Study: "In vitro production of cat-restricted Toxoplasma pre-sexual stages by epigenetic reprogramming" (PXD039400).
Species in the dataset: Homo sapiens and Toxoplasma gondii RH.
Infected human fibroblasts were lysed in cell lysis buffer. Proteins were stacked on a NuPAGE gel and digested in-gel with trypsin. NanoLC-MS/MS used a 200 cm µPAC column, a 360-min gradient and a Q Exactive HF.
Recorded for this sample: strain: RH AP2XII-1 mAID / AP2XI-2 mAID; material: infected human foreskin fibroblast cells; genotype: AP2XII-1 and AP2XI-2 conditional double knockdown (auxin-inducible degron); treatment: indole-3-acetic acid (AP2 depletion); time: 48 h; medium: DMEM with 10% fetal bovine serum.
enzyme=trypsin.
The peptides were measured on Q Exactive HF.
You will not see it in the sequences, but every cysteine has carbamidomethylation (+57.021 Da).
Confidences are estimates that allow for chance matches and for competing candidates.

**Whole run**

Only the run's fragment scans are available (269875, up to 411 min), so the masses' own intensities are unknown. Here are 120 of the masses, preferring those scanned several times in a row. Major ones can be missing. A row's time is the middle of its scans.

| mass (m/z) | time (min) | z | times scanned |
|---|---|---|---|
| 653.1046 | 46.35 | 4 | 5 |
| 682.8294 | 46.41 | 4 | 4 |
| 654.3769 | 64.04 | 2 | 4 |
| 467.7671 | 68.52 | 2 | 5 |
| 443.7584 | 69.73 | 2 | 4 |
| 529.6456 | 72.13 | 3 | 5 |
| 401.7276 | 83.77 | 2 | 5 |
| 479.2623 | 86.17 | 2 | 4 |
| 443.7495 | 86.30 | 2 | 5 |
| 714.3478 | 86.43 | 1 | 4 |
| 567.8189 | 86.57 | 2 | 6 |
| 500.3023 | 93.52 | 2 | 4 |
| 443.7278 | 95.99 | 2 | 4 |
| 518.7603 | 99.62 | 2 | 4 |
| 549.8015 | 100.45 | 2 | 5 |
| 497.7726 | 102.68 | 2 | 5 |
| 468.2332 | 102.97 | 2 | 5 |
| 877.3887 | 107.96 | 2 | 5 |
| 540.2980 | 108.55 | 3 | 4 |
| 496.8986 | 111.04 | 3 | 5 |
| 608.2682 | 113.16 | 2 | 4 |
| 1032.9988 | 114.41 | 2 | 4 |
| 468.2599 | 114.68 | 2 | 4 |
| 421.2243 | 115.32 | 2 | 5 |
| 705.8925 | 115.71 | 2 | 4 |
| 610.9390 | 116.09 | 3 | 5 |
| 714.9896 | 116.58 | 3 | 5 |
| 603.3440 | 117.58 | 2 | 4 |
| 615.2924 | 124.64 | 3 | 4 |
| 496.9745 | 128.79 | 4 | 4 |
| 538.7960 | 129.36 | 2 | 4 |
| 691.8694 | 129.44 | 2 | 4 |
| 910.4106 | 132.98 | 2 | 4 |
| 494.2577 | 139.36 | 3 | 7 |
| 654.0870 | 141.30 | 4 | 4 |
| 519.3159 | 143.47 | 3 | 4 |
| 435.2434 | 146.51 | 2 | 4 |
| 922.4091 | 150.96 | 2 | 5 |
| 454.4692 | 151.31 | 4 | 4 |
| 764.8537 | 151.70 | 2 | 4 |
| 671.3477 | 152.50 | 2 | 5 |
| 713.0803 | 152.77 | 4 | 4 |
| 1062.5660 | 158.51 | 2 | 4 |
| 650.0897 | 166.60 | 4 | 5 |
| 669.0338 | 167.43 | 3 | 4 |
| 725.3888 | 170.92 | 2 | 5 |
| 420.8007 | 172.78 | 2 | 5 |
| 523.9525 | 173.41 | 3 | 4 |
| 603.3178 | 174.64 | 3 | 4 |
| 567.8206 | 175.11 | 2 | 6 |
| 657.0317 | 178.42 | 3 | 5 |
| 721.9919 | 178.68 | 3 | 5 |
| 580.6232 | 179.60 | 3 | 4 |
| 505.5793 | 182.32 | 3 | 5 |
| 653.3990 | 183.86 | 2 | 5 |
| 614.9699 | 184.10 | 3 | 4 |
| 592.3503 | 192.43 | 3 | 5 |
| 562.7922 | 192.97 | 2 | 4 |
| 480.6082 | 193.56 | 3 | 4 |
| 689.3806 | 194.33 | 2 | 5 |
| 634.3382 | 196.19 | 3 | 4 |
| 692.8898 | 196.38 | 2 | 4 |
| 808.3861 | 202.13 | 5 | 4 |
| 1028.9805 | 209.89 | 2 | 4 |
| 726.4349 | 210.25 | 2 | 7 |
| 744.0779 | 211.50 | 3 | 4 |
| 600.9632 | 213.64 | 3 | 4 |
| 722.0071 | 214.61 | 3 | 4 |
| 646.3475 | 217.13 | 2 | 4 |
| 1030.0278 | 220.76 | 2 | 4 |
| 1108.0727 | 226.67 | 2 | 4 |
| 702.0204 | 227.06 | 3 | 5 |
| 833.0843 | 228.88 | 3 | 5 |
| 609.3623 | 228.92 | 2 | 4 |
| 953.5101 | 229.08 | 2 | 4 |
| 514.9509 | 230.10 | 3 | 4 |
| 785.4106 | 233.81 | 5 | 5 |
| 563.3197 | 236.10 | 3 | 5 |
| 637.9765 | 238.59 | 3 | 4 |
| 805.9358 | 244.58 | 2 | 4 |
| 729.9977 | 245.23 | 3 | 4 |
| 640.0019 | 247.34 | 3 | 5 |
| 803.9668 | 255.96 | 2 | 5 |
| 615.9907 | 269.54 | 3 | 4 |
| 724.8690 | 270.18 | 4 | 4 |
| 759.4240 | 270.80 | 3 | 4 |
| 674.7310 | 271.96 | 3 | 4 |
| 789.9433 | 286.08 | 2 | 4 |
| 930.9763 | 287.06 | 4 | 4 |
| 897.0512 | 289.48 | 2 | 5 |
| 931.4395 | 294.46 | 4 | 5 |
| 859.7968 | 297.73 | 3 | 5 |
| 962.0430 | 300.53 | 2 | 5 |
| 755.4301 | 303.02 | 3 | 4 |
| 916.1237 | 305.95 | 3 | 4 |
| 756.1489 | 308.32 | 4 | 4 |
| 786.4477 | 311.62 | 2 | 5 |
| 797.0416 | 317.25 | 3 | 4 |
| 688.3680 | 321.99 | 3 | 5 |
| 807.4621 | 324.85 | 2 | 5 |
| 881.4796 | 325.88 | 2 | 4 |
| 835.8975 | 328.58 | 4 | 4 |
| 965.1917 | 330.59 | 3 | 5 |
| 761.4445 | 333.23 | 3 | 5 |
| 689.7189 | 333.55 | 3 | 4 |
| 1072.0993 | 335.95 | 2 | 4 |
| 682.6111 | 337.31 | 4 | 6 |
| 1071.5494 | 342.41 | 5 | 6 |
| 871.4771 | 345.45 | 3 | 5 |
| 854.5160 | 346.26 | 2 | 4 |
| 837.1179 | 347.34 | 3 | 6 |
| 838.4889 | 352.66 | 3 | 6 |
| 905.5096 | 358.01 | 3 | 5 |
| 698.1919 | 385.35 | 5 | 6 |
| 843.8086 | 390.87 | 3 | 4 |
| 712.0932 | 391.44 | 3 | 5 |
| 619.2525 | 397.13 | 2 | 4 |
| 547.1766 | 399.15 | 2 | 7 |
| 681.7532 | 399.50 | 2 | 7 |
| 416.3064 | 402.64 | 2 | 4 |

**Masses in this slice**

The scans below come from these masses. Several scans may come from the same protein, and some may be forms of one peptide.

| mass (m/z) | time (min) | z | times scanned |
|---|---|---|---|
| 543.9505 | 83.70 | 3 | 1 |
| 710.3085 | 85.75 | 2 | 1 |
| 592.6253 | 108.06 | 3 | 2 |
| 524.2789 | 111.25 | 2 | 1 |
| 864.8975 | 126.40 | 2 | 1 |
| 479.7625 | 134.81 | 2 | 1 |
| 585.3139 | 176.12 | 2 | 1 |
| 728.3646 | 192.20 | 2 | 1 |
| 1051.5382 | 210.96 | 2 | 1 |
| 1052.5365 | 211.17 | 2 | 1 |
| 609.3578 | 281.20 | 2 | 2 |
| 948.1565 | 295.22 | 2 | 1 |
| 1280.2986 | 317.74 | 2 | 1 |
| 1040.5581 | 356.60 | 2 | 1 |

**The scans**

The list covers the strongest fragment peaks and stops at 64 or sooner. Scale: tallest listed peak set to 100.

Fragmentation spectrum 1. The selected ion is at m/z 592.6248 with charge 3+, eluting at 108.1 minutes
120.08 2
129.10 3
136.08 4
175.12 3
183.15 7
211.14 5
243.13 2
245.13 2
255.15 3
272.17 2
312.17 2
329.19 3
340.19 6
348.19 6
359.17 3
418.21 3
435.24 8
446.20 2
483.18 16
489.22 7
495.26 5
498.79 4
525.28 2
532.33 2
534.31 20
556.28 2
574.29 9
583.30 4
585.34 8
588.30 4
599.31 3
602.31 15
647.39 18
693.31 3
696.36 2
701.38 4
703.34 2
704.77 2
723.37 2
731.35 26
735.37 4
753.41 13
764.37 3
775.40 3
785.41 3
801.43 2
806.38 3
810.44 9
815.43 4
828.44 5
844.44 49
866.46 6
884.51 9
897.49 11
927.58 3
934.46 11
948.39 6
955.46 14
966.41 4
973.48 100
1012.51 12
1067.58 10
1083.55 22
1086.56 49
Proposed peptide: AHCNPLADSYIVYPR - firm
Source protein: tRNA (guanine-N(7)-)-methyltransferase (TGVEG_294180, A0A125YUK8, Toxoplasma gondii)
Ions assigned: 175.12: y1 | 272.17: y2 | 435.24: y3 | 534.31: y4 | 647.39: y5 | 897.49: y7 | 1012.51: y8 | 1083.55: y9 | 483.18: b4 | 693.31: b6 | 966.41: b9 | 255.15: y2-NH3 | 418.21: y3-NH3 | 948.39: b9-H2O | 136.08: Y immonium
Looks chimeric with: PLELELCPGR (2+, m/z 592.31): 211.14: b2 | 329.19: y3 | 340.19: b3 | 489.22: y4 | 602.31: y5 | 731.35: y6 | 844.44: y7 | 973.48: y8 | 1086.56: y9

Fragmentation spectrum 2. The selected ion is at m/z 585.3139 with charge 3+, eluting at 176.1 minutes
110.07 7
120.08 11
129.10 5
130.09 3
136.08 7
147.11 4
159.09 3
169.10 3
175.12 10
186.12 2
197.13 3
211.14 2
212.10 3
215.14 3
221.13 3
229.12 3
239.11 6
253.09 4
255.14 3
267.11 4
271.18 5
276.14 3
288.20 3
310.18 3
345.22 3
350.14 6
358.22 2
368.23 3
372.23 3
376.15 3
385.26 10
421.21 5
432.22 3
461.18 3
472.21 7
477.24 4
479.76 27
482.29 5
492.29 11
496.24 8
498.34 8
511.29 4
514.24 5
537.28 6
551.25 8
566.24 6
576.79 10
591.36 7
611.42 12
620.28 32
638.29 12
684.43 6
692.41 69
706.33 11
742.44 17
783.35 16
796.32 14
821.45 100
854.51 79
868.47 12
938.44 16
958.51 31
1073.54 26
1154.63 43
Proposed peptide: NHGLESYVGGELLPLR - firm
Source protein: RNA-editing substrate-binding complex 6 protein domain-containing protein (TGRH88_025780, A0A7J6KAN6, Toxoplasma gondii)
Ions assigned: 175.12: y1 | 288.20: y2 | 385.26: y3 | 498.34: y4 | 611.42: y5 | 854.51: y8 | 551.25: b5 | 276.14: b5^2 | 638.29: b6 | 271.18: y2-NH3 | 368.23: y3-NH3 | 620.28: b6-H2O | 783.35: b7-H2O | 110.07: H immonium | 136.08: Y immonium

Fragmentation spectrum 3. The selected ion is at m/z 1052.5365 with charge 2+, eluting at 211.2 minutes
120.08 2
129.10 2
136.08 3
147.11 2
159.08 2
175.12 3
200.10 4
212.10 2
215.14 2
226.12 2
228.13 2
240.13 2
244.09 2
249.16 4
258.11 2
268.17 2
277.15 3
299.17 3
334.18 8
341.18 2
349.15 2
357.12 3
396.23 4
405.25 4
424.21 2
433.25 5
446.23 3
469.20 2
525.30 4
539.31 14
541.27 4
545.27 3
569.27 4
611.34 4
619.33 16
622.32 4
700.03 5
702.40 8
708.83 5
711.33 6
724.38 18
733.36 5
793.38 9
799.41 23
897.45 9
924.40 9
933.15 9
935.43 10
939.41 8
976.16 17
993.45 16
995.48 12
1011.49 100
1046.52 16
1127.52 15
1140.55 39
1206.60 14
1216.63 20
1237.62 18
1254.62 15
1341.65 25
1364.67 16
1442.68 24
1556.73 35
Proposed peptide: LYGVIN(deam)TSLEPDNSYFLR isolated at M+2 - tentative
Source protein: LEM3/CDC50 family protein (BN1205_004620, A0A125YT31, Toxoplasma gondii), if the peptide is right
Ions assigned: 175.12: y1 | 799.41: y6 | 1011.49: y8 | 1140.55: y9 | 1556.73: y13 | 277.15: b2 | 334.18: b3 | 433.25: b4 | 249.16: a2 | 405.25: a4 | 120.08: F immonium | 136.08: Y immonium

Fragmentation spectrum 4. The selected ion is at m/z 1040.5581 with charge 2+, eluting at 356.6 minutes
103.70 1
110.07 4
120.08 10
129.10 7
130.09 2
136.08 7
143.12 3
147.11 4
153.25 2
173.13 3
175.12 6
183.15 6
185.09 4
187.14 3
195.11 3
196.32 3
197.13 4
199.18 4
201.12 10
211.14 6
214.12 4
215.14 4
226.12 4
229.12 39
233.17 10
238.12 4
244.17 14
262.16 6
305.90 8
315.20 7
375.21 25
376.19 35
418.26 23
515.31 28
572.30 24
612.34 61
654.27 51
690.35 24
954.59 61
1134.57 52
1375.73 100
Proposed peptide: VEFLDVGCGFGGLLVSLAPK isolated at M+2 - good
Source protein: tRNA (guanine-N(7)-)-methyltransferase (TGVEG_294180, A0A125YUK8, Toxoplasma gondii)
Ions assigned: 147.11: y1 | 244.17: y2 | 315.20: y3 | 515.31: y5 | 954.59: y10 | 1375.73: y14 | 229.12: b2 | 376.19: b3 | 129.10: y1-H2O | 130.09: y1-NH3 | 201.12: a2 | 120.08: F immonium

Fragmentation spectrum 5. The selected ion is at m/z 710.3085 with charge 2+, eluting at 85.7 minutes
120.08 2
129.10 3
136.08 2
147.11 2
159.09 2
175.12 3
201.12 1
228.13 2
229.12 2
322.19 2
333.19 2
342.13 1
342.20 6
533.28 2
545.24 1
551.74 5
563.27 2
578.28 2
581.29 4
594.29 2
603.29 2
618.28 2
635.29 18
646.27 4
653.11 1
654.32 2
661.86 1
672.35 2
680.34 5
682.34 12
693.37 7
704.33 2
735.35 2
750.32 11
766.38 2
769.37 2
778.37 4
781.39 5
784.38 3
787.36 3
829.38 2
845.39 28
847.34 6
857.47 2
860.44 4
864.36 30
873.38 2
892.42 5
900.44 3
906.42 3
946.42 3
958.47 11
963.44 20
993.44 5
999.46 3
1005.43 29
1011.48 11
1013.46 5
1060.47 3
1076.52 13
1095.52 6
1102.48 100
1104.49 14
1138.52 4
Proposed peptide: MGQPCYTCVFR isolated at M+1 - firm
Source protein: tRNA (guanine-N(7)-)-methyltransferase (TGVEG_294180, A0A125YUK8, Toxoplasma gondii)
Ions assigned: 175.12: y1 | 322.19: y2 | 581.29: y4 | 682.34: y5 | 845.39: y6 | 1005.43: y7 | 1102.48: y8 | 551.74: y8^2 | 120.08: F immonium | 136.08: Y immonium

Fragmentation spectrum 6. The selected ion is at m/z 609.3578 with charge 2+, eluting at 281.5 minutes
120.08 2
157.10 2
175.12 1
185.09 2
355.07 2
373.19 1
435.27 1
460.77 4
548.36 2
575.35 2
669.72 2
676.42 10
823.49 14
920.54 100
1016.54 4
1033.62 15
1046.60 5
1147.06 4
Proposed peptide: SPLPFQLFLR - firm
Source protein: LEM3/CDC50 family protein (BN1205_004620, A0A125YT31, Toxoplasma gondii)
Ions assigned: 175.12: y1 | 435.27: y3 | 548.36: y4 | 676.42: y5 | 823.49: y6 | 920.54: y7 | 460.77: y7^2 | 1033.62: y8 | 185.09: b2 | 157.10: a2 | 373.19: int PFQ | 120.08: F immonium

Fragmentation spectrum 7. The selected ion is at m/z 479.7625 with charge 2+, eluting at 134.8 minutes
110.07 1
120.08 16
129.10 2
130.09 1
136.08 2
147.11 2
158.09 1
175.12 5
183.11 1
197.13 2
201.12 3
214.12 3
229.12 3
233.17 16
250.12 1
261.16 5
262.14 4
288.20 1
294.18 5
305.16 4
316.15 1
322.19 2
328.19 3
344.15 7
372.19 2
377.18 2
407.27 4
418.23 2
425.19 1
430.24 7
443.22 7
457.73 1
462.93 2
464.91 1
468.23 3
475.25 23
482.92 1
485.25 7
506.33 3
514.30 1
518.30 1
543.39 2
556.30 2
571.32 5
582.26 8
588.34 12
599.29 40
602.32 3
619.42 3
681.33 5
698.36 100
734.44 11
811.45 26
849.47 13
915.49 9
Proposed peptide: FLVNYFR - firm
Source protein: tRNA (guanine-N(7)-)-methyltransferase (TGVEG_294180, A0A125YUK8, Toxoplasma gondii)
Ions assigned: 175.12: y1 | 322.19: y2 | 485.25: y3 | 599.29: y4 | 698.36: y5 | 811.45: y6 | 261.16: b2 | 158.09: y1-NH3 | 305.16: y2-NH3 | 468.23: y3-NH3 | 582.26: y4-NH3 | 681.33: y5-NH3 | 233.17: a2 | 214.12: int VN | 377.18: int VNY | 120.08: F immonium | 136.08: Y immonium

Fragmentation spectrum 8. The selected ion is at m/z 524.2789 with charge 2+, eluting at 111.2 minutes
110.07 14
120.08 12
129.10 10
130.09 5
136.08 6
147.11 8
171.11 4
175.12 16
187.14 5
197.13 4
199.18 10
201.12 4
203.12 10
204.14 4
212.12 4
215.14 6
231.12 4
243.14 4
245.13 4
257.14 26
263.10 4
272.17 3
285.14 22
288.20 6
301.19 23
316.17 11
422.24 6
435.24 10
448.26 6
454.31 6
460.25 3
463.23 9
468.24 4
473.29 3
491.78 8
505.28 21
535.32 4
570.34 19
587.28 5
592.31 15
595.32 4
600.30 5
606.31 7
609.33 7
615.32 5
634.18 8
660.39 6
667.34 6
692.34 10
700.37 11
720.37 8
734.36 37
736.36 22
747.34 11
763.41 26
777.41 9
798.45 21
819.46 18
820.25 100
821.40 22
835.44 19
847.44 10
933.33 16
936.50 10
Proposed peptide: HFPAFFPGK - good
Source protein: tRNA (guanine-N(7)-)-methyltransferase (TGVEG_294180, A0A125YUK8, Toxoplasma gondii)
Ions assigned: 147.11: y1 | 204.14: y2 | 301.19: y3 | 448.26: y4 | 595.32: y5 | 763.41: y7 | 285.14: b2 | 600.30: b5 | 129.10: y1-H2O | 130.09: y1-NH3 | 257.14: a2 | 316.17: int FPA | 463.23: int FPAF | 110.07: H immonium | 120.08: F immonium

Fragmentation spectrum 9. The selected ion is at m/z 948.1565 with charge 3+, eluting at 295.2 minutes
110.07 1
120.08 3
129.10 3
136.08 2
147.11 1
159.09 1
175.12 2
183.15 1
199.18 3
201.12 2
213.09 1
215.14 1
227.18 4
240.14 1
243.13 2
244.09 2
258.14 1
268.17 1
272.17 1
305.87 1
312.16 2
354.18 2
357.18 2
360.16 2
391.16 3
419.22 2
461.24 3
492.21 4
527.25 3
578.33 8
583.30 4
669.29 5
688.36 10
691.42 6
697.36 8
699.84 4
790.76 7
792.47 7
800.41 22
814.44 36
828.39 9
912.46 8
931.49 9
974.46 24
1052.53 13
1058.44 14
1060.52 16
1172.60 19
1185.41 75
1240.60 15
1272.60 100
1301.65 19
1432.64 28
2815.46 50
Proposed peptide: HLIDVLTFQDLLCPSNCPAGTAELR isolated at M+2 - good
Source protein: RNA-editing substrate-binding complex 6 protein domain-containing protein (TGRH88_025780, A0A7J6KAN6, Toxoplasma gondii)
Ions assigned: 175.12: y1 | 814.44: y8 | 974.46: y9 | 1272.60: y12 | 1432.64: y13 | 240.14: b4^2 | 578.33: b5 | 691.42: b6 | 792.47: b7 | 1172.60: y21-H2O^2 | 583.30: b10-NH3^2 | 199.18: int LI-CO | 215.14: int LT | 227.18: int LI | 243.13: int EL | 244.09: int QD | 357.18: int QDL | 391.16: int FQD | 492.21: int TFQD | 527.25: int PAGTAE | 110.07: H immonium | 120.08: F immonium

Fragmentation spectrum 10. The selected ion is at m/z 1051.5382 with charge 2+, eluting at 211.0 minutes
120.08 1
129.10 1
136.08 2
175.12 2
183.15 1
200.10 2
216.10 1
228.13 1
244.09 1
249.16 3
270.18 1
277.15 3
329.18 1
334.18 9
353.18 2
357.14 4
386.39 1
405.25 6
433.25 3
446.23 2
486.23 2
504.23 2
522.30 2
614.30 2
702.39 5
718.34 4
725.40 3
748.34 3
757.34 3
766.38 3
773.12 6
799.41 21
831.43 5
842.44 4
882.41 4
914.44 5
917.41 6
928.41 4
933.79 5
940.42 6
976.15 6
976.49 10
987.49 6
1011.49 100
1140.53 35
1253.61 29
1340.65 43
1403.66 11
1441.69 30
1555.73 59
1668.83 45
Proposed peptide: LYGVINTSLEPDNSYFLR isolated at M+1 - firm
Source protein: LEM3/CDC50 family protein (BN1205_004620, A0A125YT31, Toxoplasma gondii)
Ions assigned: 175.12: y1 | 799.41: y6 | 914.44: y7 | 1011.49: y8 | 1140.53: y9 | 1253.61: y10 | 1340.65: y11 | 1441.69: y12 | 1555.73: y13 | 1668.83: y14 | 277.15: b2 | 334.18: b3 | 433.25: b4 | 831.43: b8-NH3 | 249.16: a2 | 405.25: a4 | 216.10: int NT | 228.13: int IN | 270.18: int GVI | 329.18: int INT | 120.08: F immonium | 136.08: Y immonium

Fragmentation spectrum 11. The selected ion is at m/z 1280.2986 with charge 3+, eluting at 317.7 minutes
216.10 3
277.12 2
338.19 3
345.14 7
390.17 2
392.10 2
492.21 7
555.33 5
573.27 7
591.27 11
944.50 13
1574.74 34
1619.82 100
Proposed peptide: SQEFVVPYESGMTTTSVFQVPEHLEAPVFVYYR isolated at M+2 - tentative; SQEFVVPYESGMTTTSVFQ(deam)VPEHLEAPVFVYYR isolated at M+1 - speculative
Source protein: LEM3/CDC50 family protein (BN1205_004620, A0A125YT31, Toxoplasma gondii), if the peptide is right
Ions assigned under the best match: 338.19: y2 | 1619.82: y13 | 216.10: b2 | 345.14: b3 | 492.21: b4 | 591.27: b5 | 573.27: b5-H2O | 277.12: int EF | 390.17: int PYE

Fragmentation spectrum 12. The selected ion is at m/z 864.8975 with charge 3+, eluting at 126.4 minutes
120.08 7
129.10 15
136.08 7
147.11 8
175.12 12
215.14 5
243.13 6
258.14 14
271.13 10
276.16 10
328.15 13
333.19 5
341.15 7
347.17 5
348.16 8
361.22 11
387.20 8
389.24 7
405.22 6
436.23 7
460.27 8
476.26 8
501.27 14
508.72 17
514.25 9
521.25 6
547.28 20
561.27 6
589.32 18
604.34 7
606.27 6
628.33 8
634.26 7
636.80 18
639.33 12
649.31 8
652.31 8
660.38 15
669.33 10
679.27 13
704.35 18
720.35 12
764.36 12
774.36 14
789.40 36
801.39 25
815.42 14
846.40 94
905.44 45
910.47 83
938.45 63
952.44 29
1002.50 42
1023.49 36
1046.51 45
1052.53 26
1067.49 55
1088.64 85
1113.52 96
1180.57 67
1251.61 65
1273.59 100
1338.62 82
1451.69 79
Proposed peptide: unknown

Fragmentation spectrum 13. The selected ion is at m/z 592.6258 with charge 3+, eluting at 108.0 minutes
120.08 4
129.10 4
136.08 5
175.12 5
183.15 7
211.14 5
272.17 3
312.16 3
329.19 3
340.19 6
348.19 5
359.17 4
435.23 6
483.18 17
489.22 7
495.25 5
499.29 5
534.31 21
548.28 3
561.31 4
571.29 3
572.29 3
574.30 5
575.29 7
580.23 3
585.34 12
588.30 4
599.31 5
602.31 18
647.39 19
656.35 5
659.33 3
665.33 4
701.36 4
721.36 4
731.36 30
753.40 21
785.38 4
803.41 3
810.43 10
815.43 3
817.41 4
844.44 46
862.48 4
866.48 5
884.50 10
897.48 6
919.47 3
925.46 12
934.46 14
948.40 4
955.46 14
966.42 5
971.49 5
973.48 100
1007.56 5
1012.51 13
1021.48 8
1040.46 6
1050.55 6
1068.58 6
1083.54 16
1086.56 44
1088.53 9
The same precursor as scan 1 and at about the same time. The peaks in common include scan 1's y1, y2, y3, y4, y5, y7, y8 and y9.
Proposed peptide: AHCNPLADSYIVYPR - firm
Source protein: tRNA (guanine-N(7)-)-methyltransferase (TGVEG_294180, A0A125YUK8, Toxoplasma gondii)
Ions assigned: 175.12: y1 | 272.17: y2 | 435.23: y3 | 534.31: y4 | 647.39: y5 | 897.48: y7 | 1012.51: y8 | 1083.54: y9 | 483.18: b4 | 580.23: b5 | 966.42: b9 | 948.40: b9-H2O | 136.08: Y immonium
Looks chimeric with: PLELELCPGR (2+, m/z 592.31): 211.14: b2 | 329.19: y3 | 340.19: b3 | 489.22: y4 | 602.31: y5 | 844.44: y7 | 973.48: y8 | 1086.56: y9

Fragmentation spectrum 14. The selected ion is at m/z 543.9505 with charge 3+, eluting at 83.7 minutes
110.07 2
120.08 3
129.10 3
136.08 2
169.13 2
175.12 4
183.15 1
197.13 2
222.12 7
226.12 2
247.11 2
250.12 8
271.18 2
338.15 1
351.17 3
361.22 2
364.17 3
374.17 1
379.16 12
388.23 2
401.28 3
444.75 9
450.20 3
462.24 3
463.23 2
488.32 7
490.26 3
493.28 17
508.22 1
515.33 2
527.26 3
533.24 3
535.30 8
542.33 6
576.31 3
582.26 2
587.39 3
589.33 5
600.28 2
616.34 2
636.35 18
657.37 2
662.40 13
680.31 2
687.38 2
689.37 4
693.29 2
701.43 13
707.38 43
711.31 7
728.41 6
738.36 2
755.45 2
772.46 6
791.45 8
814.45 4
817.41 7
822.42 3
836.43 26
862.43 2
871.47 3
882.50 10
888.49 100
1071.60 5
Proposed peptide: EHASTGQFANVSIIR - good
Source protein: tRNA (guanine-N(7)-)-methyltransferase (TGVEG_294180, A0A125YUK8, Toxoplasma gondii)
Ions assigned: 175.12: y1 | 488.32: y4 | 587.39: y5 | 701.43: y6 | 772.46: y7 | 338.15: b3 | 711.31: b7 | 271.18: y2-NH3 | 755.45: y7-NH3 | 508.22: b5-H2O | 693.29: b7-H2O | 110.07: H immonium | 120.08: F immonium
Looks chimeric with: VPPEFLVQR (2+, m/z 542.81): 197.13: b2 | 515.33: y4 | 662.40: y5 | 791.45: y6 | 888.49: y7

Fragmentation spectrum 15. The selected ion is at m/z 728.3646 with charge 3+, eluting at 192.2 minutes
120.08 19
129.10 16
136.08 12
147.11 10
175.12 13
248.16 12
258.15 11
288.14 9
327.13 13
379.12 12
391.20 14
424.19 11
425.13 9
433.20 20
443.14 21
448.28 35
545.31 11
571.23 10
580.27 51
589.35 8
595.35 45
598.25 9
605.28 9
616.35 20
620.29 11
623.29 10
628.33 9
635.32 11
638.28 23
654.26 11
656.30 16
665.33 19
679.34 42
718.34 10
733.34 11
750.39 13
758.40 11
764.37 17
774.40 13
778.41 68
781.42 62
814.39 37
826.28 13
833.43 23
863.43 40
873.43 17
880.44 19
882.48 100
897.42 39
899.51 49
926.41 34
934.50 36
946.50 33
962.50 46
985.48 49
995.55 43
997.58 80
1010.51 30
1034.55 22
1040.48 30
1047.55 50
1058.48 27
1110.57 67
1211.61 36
Proposed peptide: unassigned

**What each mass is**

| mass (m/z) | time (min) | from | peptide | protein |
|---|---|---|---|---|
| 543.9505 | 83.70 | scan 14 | EHASTGQFANVSIIR | tRNA (guanine-N(7)-)-methyltransferase (A0A125YUK8) |
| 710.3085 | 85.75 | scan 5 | MGQPCYTCVFR isolated at M+1 | tRNA (guanine-N(7)-)-methyltransferase (A0A125YUK8) |
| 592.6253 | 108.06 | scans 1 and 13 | AHCNPLADSYIVYPR | tRNA (guanine-N(7)-)-methyltransferase (A0A125YUK8) |
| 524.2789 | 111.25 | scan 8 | HFPAFFPGK | tRNA (guanine-N(7)-)-methyltransferase (A0A125YUK8) |
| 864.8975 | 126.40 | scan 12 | unlabelled | - |
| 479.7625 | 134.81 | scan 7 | FLVNYFR | tRNA (guanine-N(7)-)-methyltransferase (A0A125YUK8) |
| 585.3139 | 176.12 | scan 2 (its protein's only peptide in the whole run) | NHGLESYVGGELLPLR | RNA-editing substrate-binding complex 6 protein domain-containing protein (A0A7J6KAN6) (rests on one peptide) |
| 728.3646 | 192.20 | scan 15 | unlabelled | - |
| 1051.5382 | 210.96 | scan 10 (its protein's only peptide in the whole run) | LYGVINTSLEPDNSYFLR isolated at M+1 | LEM3/CDC50 family protein (A0A125YT31) (rests on one peptide) |
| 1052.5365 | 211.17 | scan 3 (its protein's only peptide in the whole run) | LYGVIN(deam)TSLEPDNSYFLR isolated at M+2 (uncertain) | LEM3/CDC50 family protein (A0A125YT31), if the peptide is right (rests on one peptide) |
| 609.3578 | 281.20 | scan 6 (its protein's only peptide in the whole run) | SPLPFQLFLR | LEM3/CDC50 family protein (A0A125YT31) (rests on one peptide) |
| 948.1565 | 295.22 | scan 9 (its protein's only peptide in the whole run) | HLIDVLTFQDLLCPSNCPAGTAELR isolated at M+2 | RNA-editing substrate-binding complex 6 protein domain-containing protein (A0A7J6KAN6) (rests on one peptide) |
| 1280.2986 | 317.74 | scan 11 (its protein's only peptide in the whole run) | SQEFVVPYESGMTTTSVFQVPEHLEAPVFVYYR isolated at M+2 (uncertain) | LEM3/CDC50 family protein (A0A125YT31), if the peptide is right (rests on one peptide) |
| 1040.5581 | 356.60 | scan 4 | VEFLDVGCGFGGLLVSLAPK isolated at M+2 | tRNA (guanine-N(7)-)-methyltransferase (A0A125YUK8) |

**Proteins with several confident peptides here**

- Scans 1, 4, 5, 7, 8, 13 and 14: 6 peptides of tRNA (guanine-N(7)-)-methyltransferase (TGVEG_294180, A0A125YUK8, Toxoplasma gondii). These scans cover residues 68-82, 92-100, 136-155, 184-198, 204-210 and 307-317 of its 325 residues.
- Scans 2 and 9: 2 peptides of RNA-editing substrate-binding complex 6 protein domain-containing protein (TGRH88_025780, A0A7J6KAN6, Toxoplasma gondii). These scans cover residues 1373-1388 and 1551-1575 of its 1756 residues.
- Scans 6 and 10: 2 peptides of LEM3/CDC50 family protein (BN1205_004620, A0A125YT31, Toxoplasma gondii). These scans cover residues 583-592 and 800-817 of its 1106 residues. Scans 3 and 11 may belong here too.